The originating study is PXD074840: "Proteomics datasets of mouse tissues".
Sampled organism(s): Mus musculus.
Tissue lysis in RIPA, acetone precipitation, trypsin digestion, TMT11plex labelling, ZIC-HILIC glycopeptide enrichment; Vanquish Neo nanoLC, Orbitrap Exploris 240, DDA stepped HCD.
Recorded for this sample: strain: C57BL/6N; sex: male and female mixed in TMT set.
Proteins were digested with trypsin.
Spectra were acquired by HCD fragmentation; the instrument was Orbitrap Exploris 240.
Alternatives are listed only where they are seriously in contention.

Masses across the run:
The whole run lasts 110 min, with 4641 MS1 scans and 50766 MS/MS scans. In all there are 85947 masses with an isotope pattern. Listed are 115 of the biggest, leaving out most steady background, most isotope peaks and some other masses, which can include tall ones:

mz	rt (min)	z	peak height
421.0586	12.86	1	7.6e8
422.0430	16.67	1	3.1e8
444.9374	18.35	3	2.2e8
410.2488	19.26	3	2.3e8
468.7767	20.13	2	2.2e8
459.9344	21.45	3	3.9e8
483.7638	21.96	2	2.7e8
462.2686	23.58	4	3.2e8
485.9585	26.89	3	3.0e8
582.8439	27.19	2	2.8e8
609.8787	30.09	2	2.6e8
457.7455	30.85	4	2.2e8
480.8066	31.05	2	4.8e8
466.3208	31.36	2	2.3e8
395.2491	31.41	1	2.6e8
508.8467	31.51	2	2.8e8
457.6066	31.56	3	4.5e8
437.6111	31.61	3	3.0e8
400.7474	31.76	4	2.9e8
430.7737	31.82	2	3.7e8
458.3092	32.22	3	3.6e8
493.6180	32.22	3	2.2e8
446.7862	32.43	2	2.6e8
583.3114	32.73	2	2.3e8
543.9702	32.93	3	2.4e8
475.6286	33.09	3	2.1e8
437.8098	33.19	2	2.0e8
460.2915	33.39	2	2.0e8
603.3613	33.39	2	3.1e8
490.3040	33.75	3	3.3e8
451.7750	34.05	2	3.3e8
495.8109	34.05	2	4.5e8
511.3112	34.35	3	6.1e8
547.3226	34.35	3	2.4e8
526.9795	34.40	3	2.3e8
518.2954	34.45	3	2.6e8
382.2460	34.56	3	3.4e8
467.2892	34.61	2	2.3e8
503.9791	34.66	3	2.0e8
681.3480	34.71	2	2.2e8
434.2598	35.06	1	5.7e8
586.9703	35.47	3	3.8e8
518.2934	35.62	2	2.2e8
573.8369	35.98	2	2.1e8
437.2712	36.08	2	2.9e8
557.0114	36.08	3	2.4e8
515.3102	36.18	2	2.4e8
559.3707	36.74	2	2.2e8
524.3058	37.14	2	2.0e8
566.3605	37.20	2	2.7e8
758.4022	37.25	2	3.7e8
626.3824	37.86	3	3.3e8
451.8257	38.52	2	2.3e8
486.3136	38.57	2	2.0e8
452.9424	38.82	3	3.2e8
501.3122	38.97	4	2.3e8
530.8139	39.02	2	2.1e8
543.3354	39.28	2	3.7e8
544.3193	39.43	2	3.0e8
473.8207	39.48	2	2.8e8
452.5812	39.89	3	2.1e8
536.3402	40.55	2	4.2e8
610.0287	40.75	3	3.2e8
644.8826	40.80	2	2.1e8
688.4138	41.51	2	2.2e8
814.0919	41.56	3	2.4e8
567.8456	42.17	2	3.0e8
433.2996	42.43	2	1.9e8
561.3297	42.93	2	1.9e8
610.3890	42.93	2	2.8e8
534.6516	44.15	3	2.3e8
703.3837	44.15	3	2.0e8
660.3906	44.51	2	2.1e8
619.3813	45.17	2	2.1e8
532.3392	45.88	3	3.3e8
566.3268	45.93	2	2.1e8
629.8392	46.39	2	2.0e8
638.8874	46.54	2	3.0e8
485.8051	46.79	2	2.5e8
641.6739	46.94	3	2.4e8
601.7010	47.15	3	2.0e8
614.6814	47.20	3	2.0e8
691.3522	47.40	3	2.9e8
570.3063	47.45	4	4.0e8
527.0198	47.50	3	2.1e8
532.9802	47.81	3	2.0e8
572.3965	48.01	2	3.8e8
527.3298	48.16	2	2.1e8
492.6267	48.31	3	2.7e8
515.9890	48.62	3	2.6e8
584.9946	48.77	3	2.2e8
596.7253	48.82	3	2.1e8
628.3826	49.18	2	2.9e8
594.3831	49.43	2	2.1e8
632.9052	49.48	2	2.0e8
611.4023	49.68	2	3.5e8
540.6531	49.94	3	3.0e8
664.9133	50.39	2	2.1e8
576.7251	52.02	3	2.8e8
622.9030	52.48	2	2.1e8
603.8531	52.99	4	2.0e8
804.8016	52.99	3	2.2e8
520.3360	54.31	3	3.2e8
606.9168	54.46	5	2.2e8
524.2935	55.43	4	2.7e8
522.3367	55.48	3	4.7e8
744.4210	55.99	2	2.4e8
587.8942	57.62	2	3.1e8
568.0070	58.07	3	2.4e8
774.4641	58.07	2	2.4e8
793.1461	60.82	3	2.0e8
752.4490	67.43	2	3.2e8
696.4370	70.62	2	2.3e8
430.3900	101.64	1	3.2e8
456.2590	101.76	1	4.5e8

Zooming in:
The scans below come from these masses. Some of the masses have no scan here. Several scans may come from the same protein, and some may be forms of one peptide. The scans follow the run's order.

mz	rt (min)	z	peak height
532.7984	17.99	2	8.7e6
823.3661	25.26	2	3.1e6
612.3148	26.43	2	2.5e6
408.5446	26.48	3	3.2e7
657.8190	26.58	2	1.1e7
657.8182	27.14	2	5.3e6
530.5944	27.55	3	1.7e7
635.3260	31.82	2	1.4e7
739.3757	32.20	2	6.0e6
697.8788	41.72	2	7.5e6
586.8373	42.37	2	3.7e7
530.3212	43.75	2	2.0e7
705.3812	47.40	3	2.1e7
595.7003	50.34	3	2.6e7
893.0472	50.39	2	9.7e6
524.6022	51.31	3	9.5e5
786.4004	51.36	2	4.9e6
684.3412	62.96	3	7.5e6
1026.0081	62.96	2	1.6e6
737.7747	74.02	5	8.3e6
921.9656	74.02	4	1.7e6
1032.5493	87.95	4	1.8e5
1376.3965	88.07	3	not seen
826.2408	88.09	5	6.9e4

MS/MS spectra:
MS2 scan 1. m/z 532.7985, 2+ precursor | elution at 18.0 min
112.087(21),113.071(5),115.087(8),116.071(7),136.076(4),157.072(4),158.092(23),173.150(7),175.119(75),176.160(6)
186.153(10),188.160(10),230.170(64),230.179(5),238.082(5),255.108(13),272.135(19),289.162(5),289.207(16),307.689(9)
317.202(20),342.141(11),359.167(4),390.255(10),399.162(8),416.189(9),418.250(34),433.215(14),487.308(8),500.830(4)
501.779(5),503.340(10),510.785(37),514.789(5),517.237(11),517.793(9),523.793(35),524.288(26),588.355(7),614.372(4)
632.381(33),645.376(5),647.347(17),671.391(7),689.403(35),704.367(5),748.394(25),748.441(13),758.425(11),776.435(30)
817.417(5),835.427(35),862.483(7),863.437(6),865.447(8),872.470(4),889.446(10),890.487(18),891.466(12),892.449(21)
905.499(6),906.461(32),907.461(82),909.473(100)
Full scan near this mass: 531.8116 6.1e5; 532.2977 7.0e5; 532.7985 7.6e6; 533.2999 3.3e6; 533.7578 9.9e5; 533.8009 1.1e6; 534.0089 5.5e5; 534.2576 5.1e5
Marked peaks: 175.119 [y1 +R], 289.162 [y2 +N], 433.215 [y4 +GS], 647.347 [y6 +LT], 748.394 [y7 +T], 317.202 [b1 +[TMT6plex]-S], 418.250 [b2 +T], 632.381 [b4 +LT], 689.403 [b5 +G], 776.435 [b6 +S], 158.092 [y1-NH3], 272.135 [y2-NH3], 359.167 [y3-NH3], 416.189 [y4-NH3], 517.237 [y5-NH3], 614.372 [b4-H2O], 671.391 [b5-H2O], 758.425 [b6-H2O], 872.470 [b7-H2O], 289.207 [a1], 390.255 [a2], 503.340 [a3], 748.441 [a6], 523.793 [precursor-H2O^2], 524.288 [precursor-NH3^2], 112.087 [R-NH3 immonium], 230.170 [tag ion]
Peptide candidates: {"[TMT6plex]-STLTGSNR": "99%"}

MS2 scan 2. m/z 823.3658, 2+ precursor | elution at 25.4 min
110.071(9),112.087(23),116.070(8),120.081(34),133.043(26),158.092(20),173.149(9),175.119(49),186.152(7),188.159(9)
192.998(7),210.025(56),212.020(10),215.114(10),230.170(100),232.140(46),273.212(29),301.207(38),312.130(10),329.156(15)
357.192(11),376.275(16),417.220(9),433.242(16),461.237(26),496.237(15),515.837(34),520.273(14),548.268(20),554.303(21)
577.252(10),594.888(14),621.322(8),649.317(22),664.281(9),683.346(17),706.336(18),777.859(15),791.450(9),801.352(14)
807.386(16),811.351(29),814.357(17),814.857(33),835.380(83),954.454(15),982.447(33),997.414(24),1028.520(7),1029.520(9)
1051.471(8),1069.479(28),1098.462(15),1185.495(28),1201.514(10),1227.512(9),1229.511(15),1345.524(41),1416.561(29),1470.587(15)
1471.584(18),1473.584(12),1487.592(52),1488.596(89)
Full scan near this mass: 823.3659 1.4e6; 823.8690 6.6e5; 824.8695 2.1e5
Marked peaks: 175.119 [y1 +R], 232.140 [y2 +G], 417.220 [y4 +AN], 577.252 [y5 +C[Carbamidomethyl]], 664.281 [y6 +S], 811.351 [y7 +F], 997.414 [y9 +GE], 1098.462 [y10 +T], 1185.495 [y11 +S], 1345.524 [y12 +C[Carbamidomethyl]], 301.207 [b1 +[TMT6plex]-A], 461.237 [b2 +C[Carbamidomethyl]], 548.268 [b3 +S], 649.317 [b4 +T], 706.336 [b5 +G], 835.380 [b6 +E], 982.447 [b7 +F], 1069.479 [b8 +S], 1229.511 [b9 +C[Carbamidomethyl]], 158.092 [y1-NH3], 215.114 [y2-NH3], 329.156 [y3-NH3], 1051.471 [b8-H2O], 273.212 [a1], 433.242 [a2], 520.273 [a3], 621.322 [a4], 807.386 [a6], 954.454 [a7], 1201.514 [a9], 814.357 [precursor-H2O^2], 814.857 [precursor-NH3^2], 112.087 [R-NH3 immonium], 120.081 [F immonium], 133.043 [C(cam) immonium], 230.170 [tag ion]
Peptide candidates: {"[TMT6plex]-AC[Carbamidomethyl]STGEFSC[Carbamidomethyl]ANGR": "99%"}

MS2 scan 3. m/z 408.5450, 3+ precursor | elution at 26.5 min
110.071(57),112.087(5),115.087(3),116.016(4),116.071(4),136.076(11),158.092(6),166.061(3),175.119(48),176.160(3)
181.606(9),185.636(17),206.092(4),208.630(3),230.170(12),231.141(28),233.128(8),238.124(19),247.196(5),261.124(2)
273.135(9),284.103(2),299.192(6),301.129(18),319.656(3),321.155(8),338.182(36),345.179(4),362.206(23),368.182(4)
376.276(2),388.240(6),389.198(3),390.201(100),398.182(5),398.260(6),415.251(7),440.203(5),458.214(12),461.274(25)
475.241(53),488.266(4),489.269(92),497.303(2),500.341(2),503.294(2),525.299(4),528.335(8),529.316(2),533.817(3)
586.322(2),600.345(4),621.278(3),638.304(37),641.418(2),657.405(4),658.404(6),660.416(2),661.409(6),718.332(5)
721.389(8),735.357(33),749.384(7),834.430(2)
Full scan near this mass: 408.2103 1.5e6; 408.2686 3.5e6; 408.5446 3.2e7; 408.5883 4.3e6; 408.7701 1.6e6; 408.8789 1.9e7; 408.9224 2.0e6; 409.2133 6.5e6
Marked peaks: 175.119 [y1 +R], 338.182 [y2 +Y], 475.241 [y3 +H], 238.124 [y3^2], 638.304 [y4 +Y], 319.656 [y4^2], 735.357 [y5 +P], 368.182 [y5^2], 834.430 [y6 +V], 390.201 [b1 +[TMT6plex]-C[Carbamidomethyl]], 489.269 [b2 +V], 586.322 [b3 +P], 749.384 [b4 +Y], 158.092 [y1-NH3], 321.155 [y2-NH3], 458.214 [y3-NH3], 621.278 [y4-NH3], 718.332 [y5-NH3], 362.206 [a1], 461.274 [a2], 721.389 [a4], 233.128 [int. PY-CO], 261.124 [int. PY], 273.135 [int. YH-CO], 301.129 [int. YH], 398.182 [int. PYH], 110.071 [H immonium], 112.087 [R-NH3 immonium], 136.076 [Y immonium], 230.170 [tag ion]
Peptide candidates: {"[TMT6plex]-C[Carbamidomethyl]VPYHYR": "99%"}

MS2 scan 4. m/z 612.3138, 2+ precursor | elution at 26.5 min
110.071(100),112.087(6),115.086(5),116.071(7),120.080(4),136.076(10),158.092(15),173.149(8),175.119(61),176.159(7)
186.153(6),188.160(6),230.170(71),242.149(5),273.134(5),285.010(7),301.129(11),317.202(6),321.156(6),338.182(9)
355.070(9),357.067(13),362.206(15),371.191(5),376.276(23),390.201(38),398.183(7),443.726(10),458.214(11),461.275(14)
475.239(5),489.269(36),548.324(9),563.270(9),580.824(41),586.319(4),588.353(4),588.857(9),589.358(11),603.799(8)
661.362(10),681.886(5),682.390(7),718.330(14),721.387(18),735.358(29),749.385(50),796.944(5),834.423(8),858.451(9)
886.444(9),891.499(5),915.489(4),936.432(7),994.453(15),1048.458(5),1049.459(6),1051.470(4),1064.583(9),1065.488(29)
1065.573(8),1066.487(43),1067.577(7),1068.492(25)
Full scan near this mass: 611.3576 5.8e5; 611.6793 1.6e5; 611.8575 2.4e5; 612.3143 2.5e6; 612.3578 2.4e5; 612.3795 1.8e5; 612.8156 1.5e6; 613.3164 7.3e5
The same neutral mass as scan 3, at another charge and at about the same time. The peaks in common include that scan's b2, b3, b4, y1, y2, y3, y5 and y6.
Marked peaks: 175.119 [y1 +R], 338.182 [y2 +Y], 475.239 [y3 +H], 735.358 [y5 +PY], 834.423 [y6 +V], 390.201 [b1 +[TMT6plex]-C[Carbamidomethyl]], 489.269 [b2 +V], 586.319 [b3 +P], 749.385 [b4 +Y], 886.444 [b5 +H], 443.726 [b5^2], 158.092 [y1-NH3], 321.156 [y2-NH3], 458.214 [y3-NH3], 718.330 [y5-NH3], 362.206 [a1], 461.275 [a2], 721.387 [a4], 858.451 [a5], 603.799 [precursor-NH3^2], 273.134 [int. YH-CO], 301.129 [int. YH], 398.183 [int. PYH], 110.071 [H immonium], 112.087 [R-NH3 immonium], 136.076 [Y immonium], 230.170 [tag ion]
Peptide candidates: {"[TMT6plex]-C[Carbamidomethyl]VPYHYR": "99%"}

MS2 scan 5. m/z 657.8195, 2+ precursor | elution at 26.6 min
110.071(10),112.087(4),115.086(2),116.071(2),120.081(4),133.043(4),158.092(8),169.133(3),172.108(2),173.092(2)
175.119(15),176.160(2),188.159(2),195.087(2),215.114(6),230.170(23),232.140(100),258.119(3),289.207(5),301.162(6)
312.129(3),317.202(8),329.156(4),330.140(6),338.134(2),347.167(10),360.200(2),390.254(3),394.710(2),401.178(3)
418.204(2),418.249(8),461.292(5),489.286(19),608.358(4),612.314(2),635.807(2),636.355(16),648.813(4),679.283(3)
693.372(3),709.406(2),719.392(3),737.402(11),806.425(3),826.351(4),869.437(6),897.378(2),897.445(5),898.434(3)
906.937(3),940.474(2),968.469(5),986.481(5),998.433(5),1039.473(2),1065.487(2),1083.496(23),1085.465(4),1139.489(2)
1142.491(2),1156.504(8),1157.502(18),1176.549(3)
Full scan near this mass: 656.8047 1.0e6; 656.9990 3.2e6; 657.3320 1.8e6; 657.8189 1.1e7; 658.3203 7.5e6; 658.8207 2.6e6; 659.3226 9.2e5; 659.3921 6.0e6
Marked peaks: 175.119 [y1 +R], 232.140 [y2 +G], 347.167 [y3 +N[Deamidated]], 418.204 [y4 +A], 679.283 [y6 +TC[Carbamidomethyl]], 826.351 [y7 +F], 897.378 [y8 +A], 998.433 [y9 +T], 317.202 [b1 +[TMT6plex]-S], 418.249 [b2 +T], 489.286 [b3 +A], 636.355 [b4 +F], 737.402 [b5 +T], 968.469 [b7 +C[Carbamidomethyl]A], 1083.496 [b8 +N[Deamidated]], 158.092 [y1-NH3], 215.114 [y2-NH3], 329.156 [y3-H2O], 330.140 [y3-NH3], 401.178 [y4-NH3], 719.392 [b5-H2O], 1065.487 [b8-H2O], 289.207 [a1], 390.254 [a2], 461.292 [a3], 608.358 [a4], 709.406 [a5], 940.474 [a7], 648.813 [precursor-H2O^2], 173.092 [int. TA], 112.087 [R-NH3 immonium], 120.081 [F immonium], 133.043 [C(cam) immonium], 230.170 [tag ion]
Peptide candidates: {"[TMT6plex]-STAFTC[Carbamidomethyl]AN[Deamidated]GR": "99%"}

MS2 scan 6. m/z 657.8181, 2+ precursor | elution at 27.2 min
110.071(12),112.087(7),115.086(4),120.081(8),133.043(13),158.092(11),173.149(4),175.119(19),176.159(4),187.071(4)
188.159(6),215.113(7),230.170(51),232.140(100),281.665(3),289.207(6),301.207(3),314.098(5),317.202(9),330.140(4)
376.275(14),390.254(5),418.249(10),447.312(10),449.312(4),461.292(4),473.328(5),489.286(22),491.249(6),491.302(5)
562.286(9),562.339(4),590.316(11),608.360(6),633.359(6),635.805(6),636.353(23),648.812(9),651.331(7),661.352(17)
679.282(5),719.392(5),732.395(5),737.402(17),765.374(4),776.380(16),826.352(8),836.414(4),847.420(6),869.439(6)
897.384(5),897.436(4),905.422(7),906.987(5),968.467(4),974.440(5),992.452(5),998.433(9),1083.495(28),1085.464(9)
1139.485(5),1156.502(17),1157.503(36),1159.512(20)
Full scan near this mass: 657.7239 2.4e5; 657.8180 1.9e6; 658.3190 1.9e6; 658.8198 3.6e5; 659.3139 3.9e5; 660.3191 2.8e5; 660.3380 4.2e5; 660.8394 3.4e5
The same precursor as scan 5. Recurring here: scan 5's b7, b8, y1, y2, y6, y7, y8 and y9.
Marked peaks: 175.119 [y1 +R], 232.140 [y2 +G], 679.282 [y6], 826.352 [y7 +F], 897.384 [y8 +A], 998.433 [y9 +T], 317.202 [b1 +[TMT6plex]-S], 418.249 [b2 +T], 489.286 [b3 +A], 636.353 [b4 +F], 737.402 [b5 +T], 897.436 [b6 +C[Carbamidomethyl]], 968.467 [b7 +A], 1083.495 [b8 +N[Deamidated]], 158.092 [y1-NH3], 215.113 [y2-NH3], 330.140 [y3-NH3], 719.392 [b5-H2O], 289.207 [a1], 390.254 [a2], 461.292 [a3], 608.360 [a4], 869.439 [a6], 648.812 [precursor-H2O^2], 187.071 [int. AN[Deamidated]], 112.087 [R-NH3 immonium], 120.081 [F immonium], 133.043 [C(cam) immonium], 230.170 [tag ion]
Peptide candidates: {"[TMT6plex]-STAFTC[Carbamidomethyl]AN[Deamidated]GR": "99%"}

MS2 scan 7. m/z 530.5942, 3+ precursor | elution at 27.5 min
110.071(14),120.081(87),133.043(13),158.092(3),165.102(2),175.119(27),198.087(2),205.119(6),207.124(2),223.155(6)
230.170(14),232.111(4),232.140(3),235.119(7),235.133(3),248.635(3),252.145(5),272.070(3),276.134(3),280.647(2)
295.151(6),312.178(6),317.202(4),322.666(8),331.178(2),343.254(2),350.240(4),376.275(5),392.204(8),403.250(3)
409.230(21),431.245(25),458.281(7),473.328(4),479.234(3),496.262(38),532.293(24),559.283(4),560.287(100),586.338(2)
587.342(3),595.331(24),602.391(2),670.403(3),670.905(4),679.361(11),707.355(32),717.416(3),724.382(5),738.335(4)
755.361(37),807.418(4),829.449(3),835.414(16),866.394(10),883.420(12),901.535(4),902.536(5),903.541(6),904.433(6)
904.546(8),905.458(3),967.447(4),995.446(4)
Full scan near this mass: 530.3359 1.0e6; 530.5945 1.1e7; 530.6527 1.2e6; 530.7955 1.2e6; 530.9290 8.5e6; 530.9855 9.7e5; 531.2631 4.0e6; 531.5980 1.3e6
Marked peaks: 175.119 [y1 +R], 312.178 [y2 +H], 409.230 [y3 +P], 205.119 [y3^2], 496.262 [y4 +S], 248.635 [y4^2], 595.331 [y5 +V], 755.361 [y6 +C[Carbamidomethyl]], 883.420 [y7 +Q], 317.202 [b1 +[TMT6plex]-S], 431.245 [b2 +N], 560.287 [b3 +E], 707.355 [b4 +F], 835.414 [b5 +Q], 995.446 [b6 +C[Carbamidomethyl]], 158.092 [y1-NH3], 295.151 [y2-NH3], 392.204 [y3-NH3], 479.234 [y4-NH3], 738.335 [y6-NH3], 866.394 [y7-NH3], 403.250 [a2], 532.293 [a3], 679.361 [a4], 807.418 [a5], 967.447 [a6], 207.124 [int. PH-CO], 235.119 [int. PH], 276.134 [int. FQ], 110.071 [H immonium], 120.081 [F immonium], 133.043 [C(cam) immonium], 230.170 [tag ion]
Peptide candidates: {"[TMT6plex]-SNEFQC[Carbamidomethyl]VSPHR": "99%"}

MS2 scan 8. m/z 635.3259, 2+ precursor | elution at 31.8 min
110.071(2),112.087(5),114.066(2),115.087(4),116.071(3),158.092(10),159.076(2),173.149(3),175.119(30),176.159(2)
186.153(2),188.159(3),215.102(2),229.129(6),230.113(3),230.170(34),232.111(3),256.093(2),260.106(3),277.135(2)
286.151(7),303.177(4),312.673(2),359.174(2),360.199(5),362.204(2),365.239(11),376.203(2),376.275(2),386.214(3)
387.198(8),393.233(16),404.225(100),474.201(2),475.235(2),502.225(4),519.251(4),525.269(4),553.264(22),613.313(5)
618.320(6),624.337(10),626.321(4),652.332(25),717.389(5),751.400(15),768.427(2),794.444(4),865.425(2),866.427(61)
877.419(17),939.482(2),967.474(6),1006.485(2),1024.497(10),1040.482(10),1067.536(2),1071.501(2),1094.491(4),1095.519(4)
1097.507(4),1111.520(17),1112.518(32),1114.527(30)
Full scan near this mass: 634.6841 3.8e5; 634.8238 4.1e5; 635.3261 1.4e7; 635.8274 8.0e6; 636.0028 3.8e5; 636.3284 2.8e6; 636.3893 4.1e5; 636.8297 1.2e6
Marked peaks: 175.119 [y1 +R], 303.177 [y3 +GA], 404.225 [y4 +T], 519.251 [y5 +D], 618.320 [y6 +V], 717.389 [y7 +V], 877.419 [y8 +C[Carbamidomethyl]], 393.233 [b1 +[TMT6plex]-Y], 553.264 [b2 +C[Carbamidomethyl]], 652.332 [b3 +V], 751.400 [b4 +V], 866.427 [b5 +D], 967.474 [b6 +T], 1024.497 [b7 +G], 158.092 [y1-NH3], 229.129 [y2-NH3], 286.151 [y3-NH3], 386.214 [y4-H2O], 387.198 [y4-NH3], 502.225 [y5-NH3], 1006.485 [b7-H2O], 365.239 [a1], 525.269 [a2], 624.337 [a3], 939.482 [a6], 626.321 [precursor-H2O^2], 159.076 [int. TG], 215.102 [int. VD], 230.113 [int. TGA], 232.111 [int. C[Carbamidomethyl]V-CO], 260.106 [int. C[Carbamidomethyl]V], 359.174 [int. C[Carbamidomethyl]VV], 474.201 [int. C[Carbamidomethyl]VVD], 112.087 [R-NH3 immonium], 230.170 [tag ion]
Peptide candidates: {"[TMT6plex]-YC[Carbamidomethyl]VVDTGAR": "99%"}

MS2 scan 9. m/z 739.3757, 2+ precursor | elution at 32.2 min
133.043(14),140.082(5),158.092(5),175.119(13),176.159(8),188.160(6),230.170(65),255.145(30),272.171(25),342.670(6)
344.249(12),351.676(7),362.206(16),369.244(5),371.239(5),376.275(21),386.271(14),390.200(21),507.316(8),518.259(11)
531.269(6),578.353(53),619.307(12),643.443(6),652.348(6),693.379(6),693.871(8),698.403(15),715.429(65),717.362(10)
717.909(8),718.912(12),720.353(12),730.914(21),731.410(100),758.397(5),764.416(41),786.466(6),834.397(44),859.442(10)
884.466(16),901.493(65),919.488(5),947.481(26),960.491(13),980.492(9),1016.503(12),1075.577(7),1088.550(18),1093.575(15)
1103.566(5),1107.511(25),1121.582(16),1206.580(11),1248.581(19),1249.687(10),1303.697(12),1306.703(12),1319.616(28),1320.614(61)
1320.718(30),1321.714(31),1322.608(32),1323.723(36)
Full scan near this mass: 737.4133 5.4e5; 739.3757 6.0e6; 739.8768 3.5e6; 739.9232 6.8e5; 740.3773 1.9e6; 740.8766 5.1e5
Marked peaks: 175.119 [y1 +R], 272.171 [y2 +P], 371.239 [y3 +V], 531.269 [y4 +C[Carbamidomethyl]], 758.397 [y6 +NI], 859.442 [y7 +T], 960.491 [y8 +T], 1088.550 [y9 +Q], 390.200 [b1 +[TMT6plex]-C[Carbamidomethyl]], 518.259 [b2 +Q], 619.307 [b3 +T], 720.353 [b4 +T], 834.397 [b5 +N], 947.481 [b6 +I], 1107.511 [b7 +C[Carbamidomethyl]], 1206.580 [b8 +V], 158.092 [y1-NH3], 255.145 [y2-NH3], 362.206 [a1], 919.488 [a6], 133.043 [C(cam) immonium], 230.170 [tag ion]
Peptide candidates: {"[TMT6plex]-C[Carbamidomethyl]QTTNIC[Carbamidomethyl]VPR": "99%"}

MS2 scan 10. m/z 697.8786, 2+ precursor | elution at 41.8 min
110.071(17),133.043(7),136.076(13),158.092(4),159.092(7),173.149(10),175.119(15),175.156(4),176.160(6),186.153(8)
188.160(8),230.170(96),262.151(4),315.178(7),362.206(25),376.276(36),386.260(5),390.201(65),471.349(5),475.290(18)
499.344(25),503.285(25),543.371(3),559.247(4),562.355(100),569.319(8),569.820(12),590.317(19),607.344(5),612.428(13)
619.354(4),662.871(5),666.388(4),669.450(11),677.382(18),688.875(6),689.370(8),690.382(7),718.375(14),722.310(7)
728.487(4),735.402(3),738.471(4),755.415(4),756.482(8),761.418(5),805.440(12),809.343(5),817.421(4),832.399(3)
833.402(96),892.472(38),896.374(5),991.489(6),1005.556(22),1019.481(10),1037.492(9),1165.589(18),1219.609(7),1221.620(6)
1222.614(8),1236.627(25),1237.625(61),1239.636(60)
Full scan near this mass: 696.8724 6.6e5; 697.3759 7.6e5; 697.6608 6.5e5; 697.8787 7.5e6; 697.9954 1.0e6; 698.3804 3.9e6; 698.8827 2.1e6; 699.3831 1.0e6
Marked peaks: 376.276 [y1 +K[TMT6plex]], 562.355 [y2 +W], 677.382 [y3 +D], 805.440 [y4 +Q], 892.472 [y5 +S], 1005.556 [y6 +I], 390.201 [b1 +[TMT6plex]-C[Carbamidomethyl]], 503.285 [b2 +I], 590.317 [b3 +S], 718.375 [b4 +Q], 833.402 [b5 +D], 1019.481 [b6 +W], 362.206 [a1], 475.290 [a2], 690.382 [a4], 991.489 [a6], 688.875 [precursor-H2O^2], 689.370 [precursor-NH3^2], 133.043 [C(cam) immonium], 159.092 [W immonium], 230.170 [tag ion]
Peptide candidates: {"[TMT6plex]-C[Carbamidomethyl]ISQDWK[TMT6plex]": "99%"}

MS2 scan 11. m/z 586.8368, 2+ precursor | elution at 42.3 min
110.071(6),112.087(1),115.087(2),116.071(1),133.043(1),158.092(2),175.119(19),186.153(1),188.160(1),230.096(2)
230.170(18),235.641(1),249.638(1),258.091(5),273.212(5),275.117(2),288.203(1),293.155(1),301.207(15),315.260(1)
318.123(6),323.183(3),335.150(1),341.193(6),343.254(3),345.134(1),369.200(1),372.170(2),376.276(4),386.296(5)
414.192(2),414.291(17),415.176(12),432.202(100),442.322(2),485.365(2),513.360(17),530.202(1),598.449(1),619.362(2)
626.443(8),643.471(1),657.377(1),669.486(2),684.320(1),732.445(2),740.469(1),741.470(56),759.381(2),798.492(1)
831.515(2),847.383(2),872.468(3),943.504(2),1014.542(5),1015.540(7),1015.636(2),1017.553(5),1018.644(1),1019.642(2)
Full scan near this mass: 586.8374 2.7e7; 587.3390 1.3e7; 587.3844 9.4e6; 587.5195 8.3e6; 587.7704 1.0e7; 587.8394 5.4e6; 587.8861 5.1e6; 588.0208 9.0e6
Marked peaks: 175.119 [y1 +R], 335.150 [y2 +C[Carbamidomethyl]], 432.202 [y3 +P], 759.381 [y6 +VLD], 872.468 [y7 +I], 301.207 [b1 +[TMT6plex]-A], 414.291 [b2 +I], 513.360 [b3 +V], 626.443 [b4 +L], 741.470 [b5 +D], 158.092 [y1-NH3], 318.123 [y2-NH3], 414.192 [y3-H2O], 415.176 [y3-NH3], 530.202 [y4-NH3], 273.212 [a1], 386.296 [a2], 485.365 [a3], 598.449 [a4], 230.096 [int. PC[Carbamidomethyl]-CO], 258.091 [int. PC[Carbamidomethyl]], 112.087 [R-NH3 immonium], 133.043 [C(cam) immonium], 230.170 [tag ion]
Peptide candidates: {"[TMT6plex]-AIVLDPC[Carbamidomethyl]R": "99%"}

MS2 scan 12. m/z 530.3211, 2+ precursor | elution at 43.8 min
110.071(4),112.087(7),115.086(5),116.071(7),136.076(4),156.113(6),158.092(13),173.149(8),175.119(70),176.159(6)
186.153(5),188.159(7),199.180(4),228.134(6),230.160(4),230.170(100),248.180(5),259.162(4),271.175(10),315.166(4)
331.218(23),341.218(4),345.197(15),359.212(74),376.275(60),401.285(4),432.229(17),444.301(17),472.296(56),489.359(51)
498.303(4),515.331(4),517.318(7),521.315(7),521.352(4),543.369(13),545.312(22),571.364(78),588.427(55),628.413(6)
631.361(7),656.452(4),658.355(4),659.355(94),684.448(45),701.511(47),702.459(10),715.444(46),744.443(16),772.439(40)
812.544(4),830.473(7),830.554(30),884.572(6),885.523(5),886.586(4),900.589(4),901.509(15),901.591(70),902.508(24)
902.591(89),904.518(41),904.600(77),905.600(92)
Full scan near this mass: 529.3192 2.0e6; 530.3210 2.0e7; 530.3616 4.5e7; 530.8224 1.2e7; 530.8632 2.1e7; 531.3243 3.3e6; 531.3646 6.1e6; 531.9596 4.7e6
Marked peaks: 175.119 [y1 +R], 401.285 [y3 +LL], 515.331 [y4 +N], 628.413 [y5 +I], 715.444 [y6 +S], 345.197 [b1 +[TMT6plex]-D], 432.229 [b2 +S], 545.312 [b3 +I], 659.355 [b4 +N], 772.439 [b5 +L], 885.523 [b6 +L], 158.092 [y1-NH3], 271.175 [y2-NH3], 498.303 [y4-NH3], 517.318 [a3], 631.361 [a4], 744.443 [a5], 521.315 [precursor-H2O^2], 315.166 [int. SIN], 341.218 [int. INL], 112.087 [R-NH3 immonium], 230.170 [tag ion]
Peptide candidates: {"[TMT6plex]-DSINLLR": "99%"}

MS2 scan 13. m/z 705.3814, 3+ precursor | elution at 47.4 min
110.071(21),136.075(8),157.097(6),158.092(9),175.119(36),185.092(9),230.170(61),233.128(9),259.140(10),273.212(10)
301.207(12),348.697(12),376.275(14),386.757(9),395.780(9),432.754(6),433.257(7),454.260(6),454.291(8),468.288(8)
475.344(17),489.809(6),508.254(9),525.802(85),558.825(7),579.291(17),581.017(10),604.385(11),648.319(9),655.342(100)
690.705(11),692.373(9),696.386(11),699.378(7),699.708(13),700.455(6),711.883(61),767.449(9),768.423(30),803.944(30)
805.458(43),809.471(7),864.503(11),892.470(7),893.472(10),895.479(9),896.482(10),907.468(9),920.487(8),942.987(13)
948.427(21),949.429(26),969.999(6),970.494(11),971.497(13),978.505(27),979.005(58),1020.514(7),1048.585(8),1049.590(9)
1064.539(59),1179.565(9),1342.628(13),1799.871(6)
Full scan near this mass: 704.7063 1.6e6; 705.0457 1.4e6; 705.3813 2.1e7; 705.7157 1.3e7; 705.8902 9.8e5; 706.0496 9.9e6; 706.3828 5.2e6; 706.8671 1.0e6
Marked peaks: 175.119 [y1 +R], 508.254 [y4 +MTT], 579.291 [y5 +A], 692.373 [y6 +I], 805.458 [y7 +L], 920.487 [y8 +D], 1064.539 [y10 +GS], 1179.565 [y11 +D], 1342.628 [y12 +Y], 907.468 [y14^2 +NK[TMT6plex]], 301.207 [b1 +[TMT6plex]-A], 386.757 [b3^2 +NK[TMT6plex]], 468.288 [b4^2 +Y], 525.802 [b5^2 +D], 655.342 [b8^2 +GSD], 711.883 [b9^2 +L], 768.423 [b10^2 +I], 803.944 [b11^2 +A], 158.092 [y1-NH3], 259.140 [y2-NH3], 273.212 [a1], 699.378 [precursor-H2O^3], 699.708 [precursor-NH3^3], 136.075 [Y immonium], 230.170 [tag ion]
Peptide candidates: {"[TMT6plex]-ANK[TMT6plex]YDGSDLIAMTTR": "99%"}

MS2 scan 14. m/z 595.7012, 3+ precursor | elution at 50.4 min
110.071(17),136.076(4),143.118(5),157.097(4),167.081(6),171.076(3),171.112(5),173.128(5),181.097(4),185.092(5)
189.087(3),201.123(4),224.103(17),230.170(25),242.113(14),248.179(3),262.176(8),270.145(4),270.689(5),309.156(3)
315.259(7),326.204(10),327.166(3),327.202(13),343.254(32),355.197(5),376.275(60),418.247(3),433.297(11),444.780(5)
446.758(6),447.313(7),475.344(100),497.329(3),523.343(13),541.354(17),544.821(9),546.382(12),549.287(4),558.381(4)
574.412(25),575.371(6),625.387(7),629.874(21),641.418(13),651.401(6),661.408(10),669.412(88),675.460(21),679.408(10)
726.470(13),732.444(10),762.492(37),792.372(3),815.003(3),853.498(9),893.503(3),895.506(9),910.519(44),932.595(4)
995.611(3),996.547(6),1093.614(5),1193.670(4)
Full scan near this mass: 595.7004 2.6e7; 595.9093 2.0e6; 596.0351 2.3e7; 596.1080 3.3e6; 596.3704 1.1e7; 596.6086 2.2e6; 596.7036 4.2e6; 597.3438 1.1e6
Marked peaks: 376.275 [y1 +K[TMT6plex]], 475.344 [y2 +V], 574.412 [y3 +V], 675.460 [y4 +T], 762.492 [y5 +S], 932.595 [y7 +GI], 343.254 [b1 +[TMT6plex]-L], 541.354 [b3 +PT], 669.412 [b4 +Q], 853.498 [b6 +PS], 910.519 [b7 +G], 523.343 [b3-H2O], 651.401 [b4-H2O], 1093.614 [b9-NH3], 1193.670 [b10-H2O], 315.259 [a1], 641.418 [a4], 143.118 [int. GI-CO], 157.097 [int. PS-CO], 167.081 [int. PS-H2O], 171.076 [int. ST-H2O], 171.112 [int. GI], 173.128 [int. IS-CO], 185.092 [int. PS], 189.087 [int. ST], 201.123 [int. IS], 224.103 [int. PSG-H2O], 242.113 [int. PSG], 309.156 [int. PTQ-H2O], 327.166 [int. PTQ], 355.197 [int. PSGI], 230.170 [tag ion]
Peptide candidates: {"[TMT6plex]-LPTQPSGISTVVK[TMT6plex]": "99%"}

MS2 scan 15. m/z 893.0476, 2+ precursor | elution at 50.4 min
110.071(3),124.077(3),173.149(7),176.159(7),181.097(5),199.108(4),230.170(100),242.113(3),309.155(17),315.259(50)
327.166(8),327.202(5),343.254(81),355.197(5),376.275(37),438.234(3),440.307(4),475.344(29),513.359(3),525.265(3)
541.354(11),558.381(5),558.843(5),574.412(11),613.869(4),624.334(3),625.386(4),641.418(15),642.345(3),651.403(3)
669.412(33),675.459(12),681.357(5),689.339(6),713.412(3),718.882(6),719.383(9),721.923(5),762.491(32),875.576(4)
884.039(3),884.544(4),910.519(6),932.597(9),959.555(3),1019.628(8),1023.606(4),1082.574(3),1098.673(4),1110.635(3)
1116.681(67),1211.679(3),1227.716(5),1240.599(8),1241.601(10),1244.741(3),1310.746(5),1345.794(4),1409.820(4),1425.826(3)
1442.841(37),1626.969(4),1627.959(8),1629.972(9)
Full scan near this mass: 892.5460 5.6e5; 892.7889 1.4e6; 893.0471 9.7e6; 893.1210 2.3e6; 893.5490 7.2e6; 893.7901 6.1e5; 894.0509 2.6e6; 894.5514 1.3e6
The same neutral mass as scan 14, in a different charge state and at about the same time. Recurring here: that scan's b4, b7, y1, y2, y3, y4, y5 and y7.
Marked peaks: 376.275 [y1 +K[TMT6plex]], 475.344 [y2 +V], 574.412 [y3 +V], 675.459 [y4 +T], 762.491 [y5 +S], 875.576 [y6 +I], 932.597 [y7 +G], 1019.628 [y8 +S], 1116.681 [y9 +P], 558.843 [y9^2], 1244.741 [y10 +Q], 1345.794 [y11 +T], 1442.841 [y12 +P], 721.923 [y12^2], 343.254 [b1 +[TMT6plex]-L], 440.307 [b2 +P], 541.354 [b3 +T], 669.412 [b4 +Q], 910.519 [b7 +PSG], 1023.606 [b8 +I], 1110.635 [b9 +S], 1211.679 [b10 +T], 1310.746 [b11 +V], 1409.820 [b12 +V], 1098.673 [y9-H2O], 1227.716 [y10-NH3], 613.869 [y10-H2O^2], 1425.826 [y12-NH3], 713.412 [y12-NH3^2], 651.403 [b4-H2O], 315.259 [a1], 513.359 [a3], 641.418 [a4], 884.039 [precursor-H2O^2], 181.097 [int. PT-H2O], 199.108 [int. PT], 242.113 [int. PSG], 309.155 [int. PTQ-H2O], 327.166 [int. PTQ], 355.197 [int. PSGI], 230.170 [tag ion], 884.544 [precursor-H2O^2 iso1]
Peptide candidates: {"[TMT6plex]-LPTQPSGISTVVK[TMT6plex]": "99%"}

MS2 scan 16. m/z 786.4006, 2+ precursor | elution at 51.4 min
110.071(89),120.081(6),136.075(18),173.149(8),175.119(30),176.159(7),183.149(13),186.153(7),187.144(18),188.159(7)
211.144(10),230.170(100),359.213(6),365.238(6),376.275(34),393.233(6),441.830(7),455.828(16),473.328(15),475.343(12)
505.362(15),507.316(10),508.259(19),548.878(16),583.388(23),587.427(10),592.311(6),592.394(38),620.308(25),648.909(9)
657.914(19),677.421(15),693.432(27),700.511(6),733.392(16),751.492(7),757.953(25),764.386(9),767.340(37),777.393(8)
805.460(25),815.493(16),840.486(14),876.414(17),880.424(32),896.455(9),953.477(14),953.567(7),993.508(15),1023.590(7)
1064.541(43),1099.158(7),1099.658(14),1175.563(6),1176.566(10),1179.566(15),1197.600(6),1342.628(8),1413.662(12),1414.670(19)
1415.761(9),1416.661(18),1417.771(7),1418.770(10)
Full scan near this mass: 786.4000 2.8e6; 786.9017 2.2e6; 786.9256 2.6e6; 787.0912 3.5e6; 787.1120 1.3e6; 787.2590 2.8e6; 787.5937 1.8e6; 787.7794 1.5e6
Against scan 13, this peptide measures about 542.34 Da lighter. The peaks in common include scan 13's y1, y7 and y11.
Marked peaks: 175.119 [y1 +R], 805.460 [y7], 1179.566 [y11], 393.233 [b1 +[TMT6plex]-Y], 508.259 [b2 +D], 767.340 [b5 +GSD], 880.424 [b6 +L], 993.508 [b7 +I], 1064.541 [b8 +A], 365.238 [a1], 777.393 [precursor-H2O^2], 136.075 [Y immonium], 230.170 [tag ion]
Peptide candidates: {"[TMT6plex]-YDGSDLIAMTTR": "99%"}
Another precursor seems to contribute: [TMT6plex]-SSSEIYGLMK[TMT6plex], charge 2, m/z 786.94; its peaks: 376.275 [y1], 507.316 [y2], 620.308 [b4], 677.421 [y4], 733.392 [b5], 840.486 [y5], 896.455 [b6], 953.477 [b7], 953.567 [y6], 1197.600 [b9]

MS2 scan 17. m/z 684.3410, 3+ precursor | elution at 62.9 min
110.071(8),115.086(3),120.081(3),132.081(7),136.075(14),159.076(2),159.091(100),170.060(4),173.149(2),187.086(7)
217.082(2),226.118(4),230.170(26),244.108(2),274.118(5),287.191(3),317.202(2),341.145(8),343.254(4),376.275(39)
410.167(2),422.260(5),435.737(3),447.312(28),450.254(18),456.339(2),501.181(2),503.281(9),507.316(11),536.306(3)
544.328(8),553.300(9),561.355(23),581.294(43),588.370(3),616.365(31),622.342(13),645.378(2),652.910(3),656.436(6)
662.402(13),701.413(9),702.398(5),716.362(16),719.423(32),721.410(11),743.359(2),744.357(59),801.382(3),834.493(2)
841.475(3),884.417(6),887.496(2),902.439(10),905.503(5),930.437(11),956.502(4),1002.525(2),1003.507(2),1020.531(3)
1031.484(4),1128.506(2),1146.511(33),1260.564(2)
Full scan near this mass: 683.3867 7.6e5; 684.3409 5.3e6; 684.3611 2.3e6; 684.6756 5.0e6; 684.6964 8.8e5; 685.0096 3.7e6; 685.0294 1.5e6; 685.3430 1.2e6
Marked peaks: 376.275 [y1 +K[TMT6plex]], 447.312 [y2 +A], 561.355 [y3 +N], 662.402 [y4 +T], 719.423 [y5 +G], 905.503 [y6 +W], 1020.531 [y7 +D], 801.382 [y11^2], 287.191 [b1 +[TMT6plex]-G], 450.254 [b2 +Y], 581.294 [b3 +M], 744.357 [b4 +Y], 930.437 [b5 +W], 1031.484 [b6 +T], 1146.511 [b7 +D], 544.328 [y3-NH3], 645.378 [y4-NH3], 701.413 [y5-H2O], 702.398 [y5-NH3], 887.496 [y6-H2O], 1002.525 [y7-H2O], 1003.507 [y7-NH3], 1128.506 [b7-H2O], 422.260 [a2], 553.300 [a3], 716.362 [a4], 902.439 [a5], 159.076 [int. GT], 217.082 [int. TD], 244.108 [int. WG], 136.075 [Y immonium], 159.091 [W immonium], 230.170 [tag ion]
Peptide candidates: {"[TMT6plex]-GYMYWTDWGTNAK[TMT6plex]": "99%"}

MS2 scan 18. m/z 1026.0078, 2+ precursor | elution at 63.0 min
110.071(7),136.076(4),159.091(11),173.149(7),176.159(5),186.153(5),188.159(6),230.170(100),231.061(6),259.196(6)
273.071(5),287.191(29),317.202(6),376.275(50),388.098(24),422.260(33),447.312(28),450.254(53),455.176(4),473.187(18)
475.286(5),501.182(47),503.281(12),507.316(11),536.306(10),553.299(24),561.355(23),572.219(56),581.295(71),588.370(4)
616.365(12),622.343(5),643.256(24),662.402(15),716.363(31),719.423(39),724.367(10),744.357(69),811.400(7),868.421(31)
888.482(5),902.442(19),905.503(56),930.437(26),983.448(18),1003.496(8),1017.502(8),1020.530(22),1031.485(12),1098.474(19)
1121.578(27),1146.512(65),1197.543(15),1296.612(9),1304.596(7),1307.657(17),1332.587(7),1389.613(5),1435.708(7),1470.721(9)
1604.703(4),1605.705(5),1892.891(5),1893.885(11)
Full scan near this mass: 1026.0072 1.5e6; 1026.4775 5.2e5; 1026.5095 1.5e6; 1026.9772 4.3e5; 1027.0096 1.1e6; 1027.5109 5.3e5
The same neutral mass as scan 17, in a different charge state and at about the same time. The peaks in common include that scan's b7, y1, y2, y3, y4, y5, y6 and y7.
Marked peaks: 376.275 [y1 +K[TMT6plex]], 447.312 [y2 +A], 561.355 [y3 +N], 662.402 [y4 +T], 719.423 [y5 +G], 905.503 [y6 +W], 1020.530 [y7 +D], 1121.578 [y8 +T], 1307.657 [y9 +W], 1470.721 [y10 +Y], 287.191 [b1 +[TMT6plex]-G], 450.254 [b2 +Y], 581.295 [b3 +M], 744.357 [b4 +Y], 930.437 [b5 +W], 1031.485 [b6 +T], 1146.512 [b7 +D], 1332.587 [b8 +W], 1389.613 [b9 +G], 1604.703 [b11 +TN], 888.482 [y6-NH3], 1003.496 [y7-NH3], 259.196 [a1], 422.260 [a2], 553.299 [a3], 716.363 [a4], 902.442 [a5], 1304.596 [a8], 1017.502 [precursor-NH3^2], 136.076 [Y immonium], 159.091 [W immonium], 230.170 [tag ion], 1605.705 [b11 iso1]
Peptide candidates: {"[TMT6plex]-GYMYWTDWGTNAK[TMT6plex]": "99%"}

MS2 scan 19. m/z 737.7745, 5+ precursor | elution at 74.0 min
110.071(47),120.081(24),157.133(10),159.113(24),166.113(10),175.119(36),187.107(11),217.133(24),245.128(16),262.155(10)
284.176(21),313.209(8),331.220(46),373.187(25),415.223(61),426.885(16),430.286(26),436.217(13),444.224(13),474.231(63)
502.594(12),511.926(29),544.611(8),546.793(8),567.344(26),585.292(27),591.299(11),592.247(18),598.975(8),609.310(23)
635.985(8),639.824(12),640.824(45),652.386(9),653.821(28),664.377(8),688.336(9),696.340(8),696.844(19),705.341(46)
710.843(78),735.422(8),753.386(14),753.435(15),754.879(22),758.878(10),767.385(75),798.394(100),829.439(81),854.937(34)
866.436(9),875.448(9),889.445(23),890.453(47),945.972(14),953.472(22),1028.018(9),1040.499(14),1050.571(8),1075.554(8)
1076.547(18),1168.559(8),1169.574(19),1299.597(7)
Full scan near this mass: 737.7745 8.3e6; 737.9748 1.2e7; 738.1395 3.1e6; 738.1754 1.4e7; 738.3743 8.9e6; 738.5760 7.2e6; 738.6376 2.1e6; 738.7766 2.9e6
Marked peaks: 175.119 [y1 +R], 331.220 [y2 +R], 166.113 [y2^2], 609.310 [y4 +YD], 546.793 [y9^2], 640.824 [y11^2 +GM], 705.341 [y12^2 +E], 754.879 [y13^2 +V], 798.394 [y14^2 +S], 854.937 [y15^2 +I], 890.453 [y16^2 +A], 1028.018 [y18^2 +FQ], 1076.547 [y19^2 +P], 430.286 [b2 +[TMT6plex]-SL], 567.344 [b3 +H], 284.176 [b3^2], 829.439 [b5 +FD], 415.223 [b5^2], 1169.574 [b8 +PQD], 585.292 [b8^2], 653.821 [b9^2 +H], 436.217 [b9^3], 710.843 [b10^2 +N], 474.231 [b10^3], 767.385 [b11^2 +L], 511.926 [b11^3], 889.445 [b13^2 +PF], 953.472 [b14^2 +Q], 635.985 [b14^3], 313.209 [y2-H2O], 591.299 [y4-H2O], 1075.554 [y9-NH3], 696.340 [y12-H2O^2], 945.972 [y17-NH3^2], 758.878 [b11-NH3^2], 159.113 [int. SV-CO], 187.107 [int. SV], 217.133 [int. PF-CO], 245.128 [int. PF], 373.187 [int. PFQ], 444.224 [int. PFQA], 592.247 [int. PQDHN], 110.071 [H immonium], 120.081 [F immonium]
Peptide candidates: {"[TMT6plex]-SLHFDPQDHNLPFQAISVEGMAIALDYDRR": "99%"}

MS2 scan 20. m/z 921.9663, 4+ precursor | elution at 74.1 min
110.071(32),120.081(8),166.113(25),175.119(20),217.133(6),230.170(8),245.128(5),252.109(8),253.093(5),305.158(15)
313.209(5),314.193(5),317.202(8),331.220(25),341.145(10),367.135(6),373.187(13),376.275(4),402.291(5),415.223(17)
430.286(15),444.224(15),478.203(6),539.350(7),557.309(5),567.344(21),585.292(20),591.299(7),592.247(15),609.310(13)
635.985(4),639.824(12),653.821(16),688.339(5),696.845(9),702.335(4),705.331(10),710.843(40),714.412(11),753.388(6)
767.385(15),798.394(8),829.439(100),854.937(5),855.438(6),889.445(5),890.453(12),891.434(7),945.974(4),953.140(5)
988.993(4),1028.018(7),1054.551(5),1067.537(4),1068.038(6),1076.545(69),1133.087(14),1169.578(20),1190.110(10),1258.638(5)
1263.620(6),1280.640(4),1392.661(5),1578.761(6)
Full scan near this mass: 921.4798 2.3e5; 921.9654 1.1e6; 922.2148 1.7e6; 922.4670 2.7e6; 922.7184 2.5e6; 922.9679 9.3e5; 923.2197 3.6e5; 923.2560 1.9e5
The same neutral mass as scan 19, in a different charge state and at about the same time. Recurring here: that scan's y2, y2^2, y4, y14^2, y15^2, y16^2, y18^2 and y19^2.
Marked peaks: 175.119 [y1 +R], 331.220 [y2 +R], 166.113 [y2^2], 609.310 [y4 +YD], 305.158 [y4^2], 1280.640 [y11], 798.394 [y14^2 +SVE], 854.937 [y15^2 +I], 890.453 [y16^2 +A], 1028.018 [y18^2 +FQ], 1076.545 [y19^2 +P], 1133.087 [y20^2 +L], 1190.110 [y21^2 +N], 1258.638 [y22^2 +H], 317.202 [b1 +[TMT6plex]-S], 430.286 [b2 +L], 567.344 [b3 +H], 714.412 [b4 +F], 829.439 [b5 +D], 415.223 [b5^2], 1054.551 [b7 +PQ], 1169.578 [b8 +D], 585.292 [b8^2], 653.821 [b9^2 +H], 710.843 [b10^2 +N], 767.385 [b11^2 +L], 889.445 [b13^2 +PF], 635.985 [b14^3 +Q], 988.993 [b15^2 +A], 313.209 [y2-H2O], 314.193 [y2-NH3], 591.299 [y4-H2O], 891.434 [y7-NH3], 1263.620 [y11-NH3], 1392.661 [y12-NH3], 1578.761 [y14-NH3], 945.974 [y17-NH3^2], 1067.537 [y19-H2O^2], 1068.038 [y19-NH3^2], 702.335 [b10-NH3^2], 402.291 [a2], 539.350 [a3], 217.133 [int. PF-CO], 245.128 [int. PF], 252.109 [int. HN], 253.093 [int. DH], 341.145 [int. DPQ], 367.135 [int. DHN], 373.187 [int. PFQ], 444.224 [int. PFQA], 478.203 [int. PQDH], 557.309 [int. PFQAI], 592.247 [int. PQDHN], 705.331 [int. PQDHNL], 110.071 [H immonium], 120.081 [F immonium], 230.170 [tag ion], 855.438 [y15^2 iso1]
Peptide candidates: {"[TMT6plex]-SLHFDPQDHNLPFQAISVEGMAIALDYDRR": "99%"}

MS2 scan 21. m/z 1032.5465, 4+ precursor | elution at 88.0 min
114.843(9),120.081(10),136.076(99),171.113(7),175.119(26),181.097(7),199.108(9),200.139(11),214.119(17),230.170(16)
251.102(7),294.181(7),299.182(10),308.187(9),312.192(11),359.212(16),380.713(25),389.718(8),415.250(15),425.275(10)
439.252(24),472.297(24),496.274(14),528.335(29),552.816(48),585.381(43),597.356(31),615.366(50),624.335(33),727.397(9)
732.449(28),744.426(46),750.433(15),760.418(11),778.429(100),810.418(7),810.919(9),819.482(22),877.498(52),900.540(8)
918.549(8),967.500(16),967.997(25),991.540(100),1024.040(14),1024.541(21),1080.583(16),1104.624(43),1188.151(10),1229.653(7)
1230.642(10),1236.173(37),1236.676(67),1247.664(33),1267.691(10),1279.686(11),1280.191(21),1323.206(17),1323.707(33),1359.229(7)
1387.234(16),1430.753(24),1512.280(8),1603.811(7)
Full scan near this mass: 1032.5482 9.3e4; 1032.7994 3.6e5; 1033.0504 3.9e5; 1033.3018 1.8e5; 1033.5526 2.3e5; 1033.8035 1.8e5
Marked peaks: 175.119 [y1 +R], 744.426 [y5], 1247.664 [y10], 624.335 [y10^2], 810.418 [y14^2], 967.500 [y17^2 +SNI], 1024.040 [y18^2 +L], 1080.583 [y19^2 +L], 1236.173 [y22^2 +PTI], 1279.686 [y23^2 +S], 1323.206 [y24^2 +S], 1387.234 [y26^2 +GA], 1430.753 [y27^2 +S], 1512.280 [y28^2 +Y], 415.250 [b2 +[TMT6plex]-GQ], 528.335 [b3 +I], 615.366 [b4 +S], 778.429 [b5 +Y], 877.498 [b6 +V], 991.540 [b7 +N], 1104.624 [b8 +L], 1267.691 [b9 +Y], 727.397 [y5-NH3], 1229.653 [y10-H2O], 1230.642 [y10-NH3], 597.356 [b4-H2O], 760.418 [b5-H2O], 750.433 [a5], 171.113 [int. IG], 181.097 [int. PT-H2O], 199.108 [int. PT], 214.119 [int. VN], 251.102 [int. SY], 294.181 [int. PTI-H2O], 312.192 [int. PTI], 425.275 [int. PTIL], 120.081 [F immonium], 136.076 [Y immonium], 230.170 [tag ion], 810.919 [y14^2 iso1], 967.997 [y17^2 iso1], 1024.541 [y18^2 iso1], 1236.676 [y22^2 iso1], 1280.191 [y23^2 iso1], 1323.707 [y24^2 iso1]
Peptide candidates: {"[TMT6plex]-GQISYVNLYSGASSPTILLSNIGVTDGIAFDWINRR": "99%"}

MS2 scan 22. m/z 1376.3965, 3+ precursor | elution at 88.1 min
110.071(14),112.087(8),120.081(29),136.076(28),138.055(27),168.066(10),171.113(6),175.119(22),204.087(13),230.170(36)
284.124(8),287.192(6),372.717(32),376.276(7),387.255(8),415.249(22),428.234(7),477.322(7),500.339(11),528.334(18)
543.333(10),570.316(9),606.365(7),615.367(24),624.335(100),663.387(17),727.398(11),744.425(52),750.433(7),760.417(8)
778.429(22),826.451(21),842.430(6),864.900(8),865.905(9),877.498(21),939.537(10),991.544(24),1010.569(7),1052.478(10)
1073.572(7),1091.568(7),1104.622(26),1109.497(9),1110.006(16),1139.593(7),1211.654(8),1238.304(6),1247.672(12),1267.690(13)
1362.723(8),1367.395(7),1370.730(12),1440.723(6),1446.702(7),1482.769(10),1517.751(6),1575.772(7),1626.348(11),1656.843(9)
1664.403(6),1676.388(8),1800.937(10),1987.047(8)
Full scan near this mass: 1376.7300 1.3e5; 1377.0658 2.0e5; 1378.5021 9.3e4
Same neutral mass as scan 21, at another charge and at about the same time. The peaks in common include scan 21's b6, b7, b8, b9, y1, y5, y10 and y10^2.
Marked peaks: 175.119 [y1 +R], 744.425 [y5], 372.717 [y5^2], 1247.672 [y10], 624.335 [y10^2], 287.192 [b1 +[TMT6plex]-G], 415.249 [b2 +Q], 528.334 [b3 +I], 615.367 [b4 +S], 778.429 [b5 +Y], 877.498 [b6 +V], 991.544 [b7 +N], 1104.622 [b8 +L], 1267.690 [b9 +Y], 1482.769 [b12 +SGA], 1656.843 [b14 +SS], 428.234 [y3-NH3], 727.398 [y5-NH3], 842.430 [y6-NH3], 1446.702 [y12-NH3], 760.417 [b5-H2O], 387.255 [a2], 500.339 [a3], 750.433 [a5], 1370.730 [precursor-NH3^3], 171.113 [int. IG], 570.316 [int. WINR], 112.087 [R-NH3 immonium], 120.081 [F immonium], 136.076 [Y immonium], 230.170 [tag ion]
Peptide candidates: {"[TMT6plex]-GQISYVNLYSGASSPTILLSNIGVTDGIAFDWINRR": "90%"}

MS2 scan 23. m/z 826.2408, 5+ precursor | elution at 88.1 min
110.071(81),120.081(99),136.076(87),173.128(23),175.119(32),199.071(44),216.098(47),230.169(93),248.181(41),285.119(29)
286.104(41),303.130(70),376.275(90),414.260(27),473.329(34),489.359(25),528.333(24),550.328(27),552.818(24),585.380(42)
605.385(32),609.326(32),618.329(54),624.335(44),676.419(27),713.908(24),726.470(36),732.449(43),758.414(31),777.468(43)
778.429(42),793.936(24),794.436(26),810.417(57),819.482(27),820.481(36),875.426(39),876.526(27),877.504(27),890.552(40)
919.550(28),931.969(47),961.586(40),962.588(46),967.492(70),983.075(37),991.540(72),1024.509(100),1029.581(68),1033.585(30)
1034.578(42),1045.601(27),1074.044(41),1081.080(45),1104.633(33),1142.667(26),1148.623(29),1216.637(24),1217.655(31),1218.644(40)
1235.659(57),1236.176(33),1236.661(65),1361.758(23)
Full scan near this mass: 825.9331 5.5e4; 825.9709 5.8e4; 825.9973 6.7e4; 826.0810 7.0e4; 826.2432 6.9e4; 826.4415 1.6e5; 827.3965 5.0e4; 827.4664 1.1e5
The same neutral mass as scan 22, in a different charge state and at about the same time. Shared peaks include that scan's b3, b5, b6, b7, b8, y1 and y10^2.
Marked peaks: 175.119 [y1 +R], 624.335 [y10^2], 810.417 [y14^2], 967.492 [y17^2 +SNI], 758.414 [y20^3 +ILL], 1236.176 [y22^2 +PT], 528.333 [b3 +[TMT6plex]-GQI], 778.429 [b5 +SY], 877.504 [b6 +V], 991.540 [b7 +N], 1104.633 [b8 +L], 216.098 [int. SGA], 303.130 [int. SGAS], 120.081 [F immonium], 136.076 [Y immonium], 230.169 [tag ion]
Peptide candidates: {"[TMT6plex]-GQISYVNLYSGASSPTILLSNIGVTDGIAFDWINRR": "90%"}

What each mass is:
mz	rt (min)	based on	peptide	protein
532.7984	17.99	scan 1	[TMT6plex]-STLTGSNR	Lrp2
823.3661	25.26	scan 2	[TMT6plex]-AC[Carbamidomethyl]STGEFSC[Carbamidomethyl]ANGR	Lrp2
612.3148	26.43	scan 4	[TMT6plex]-C[Carbamidomethyl]VPYHYR	Lrp2
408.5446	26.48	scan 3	[TMT6plex]-C[Carbamidomethyl]VPYHYR	Lrp2
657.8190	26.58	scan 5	[TMT6plex]-STAFTC[Carbamidomethyl]AN[Deamidated]GR	Lrp2
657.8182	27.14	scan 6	[TMT6plex]-STAFTC[Carbamidomethyl]AN[Deamidated]GR	Lrp2
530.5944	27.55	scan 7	[TMT6plex]-SNEFQC[Carbamidomethyl]VSPHR	Lrp2
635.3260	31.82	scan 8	[TMT6plex]-YC[Carbamidomethyl]VVDTGAR	Lrp2
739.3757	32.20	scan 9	[TMT6plex]-C[Carbamidomethyl]QTTNIC[Carbamidomethyl]VPR	Lrp2
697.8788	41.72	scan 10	[TMT6plex]-C[Carbamidomethyl]ISQDWK[TMT6plex]	Lrp2
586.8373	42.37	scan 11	[TMT6plex]-AIVLDPC[Carbamidomethyl]R	Lrp2
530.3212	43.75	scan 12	[TMT6plex]-DSINLLR	Lrp2
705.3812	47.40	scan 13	[TMT6plex]-ANK[TMT6plex]YDGSDLIAMTTR	Lrp2
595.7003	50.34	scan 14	[TMT6plex]-LPTQPSGISTVVK[TMT6plex]	Lrp2
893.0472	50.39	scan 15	[TMT6plex]-LPTQPSGISTVVK[TMT6plex]	Lrp2
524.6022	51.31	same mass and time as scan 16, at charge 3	[TMT6plex]-YDGSDLIAMTTR	Lrp2
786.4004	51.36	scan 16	[TMT6plex]-YDGSDLIAMTTR	Lrp2
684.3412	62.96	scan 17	[TMT6plex]-GYMYWTDWGTNAK[TMT6plex]	Lrp2
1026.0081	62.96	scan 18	[TMT6plex]-GYMYWTDWGTNAK[TMT6plex]	Lrp2
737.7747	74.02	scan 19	[TMT6plex]-SLHFDPQDHNLPFQAISVEGMAIALDYDRR	Lrp2
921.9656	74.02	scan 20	[TMT6plex]-SLHFDPQDHNLPFQAISVEGMAIALDYDRR	Lrp2
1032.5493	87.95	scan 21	[TMT6plex]-GQISYVNLYSGASSPTILLSNIGVTDGIAFDWINRR	Lrp2
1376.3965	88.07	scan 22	[TMT6plex]-GQISYVNLYSGASSPTILLSNIGVTDGIAFDWINRR	Lrp2
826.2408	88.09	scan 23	[TMT6plex]-GQISYVNLYSGASSPTILLSNIGVTDGIAFDWINRR	Lrp2

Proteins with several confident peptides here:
- Scans 1, 2, 3, 4, 5, 6, 7, 8, 9, 10, 11, 12, 13, 14, 15, 16, 17, 18, 19, 20, 21, 22 and 23: 16 peptides of Low-density lipoprotein receptor-related protein 2 (Lrp2, A2ARV4). These scans cover residues 2319-2325, 2401-2430, 2445-2480, 2512-2532, 2579-2586, 2619-2646, 2692-2700, 2713-2719, 2744-2760, 2830-2839, 2867-2877 and 2994-3006 of its 4660 residues.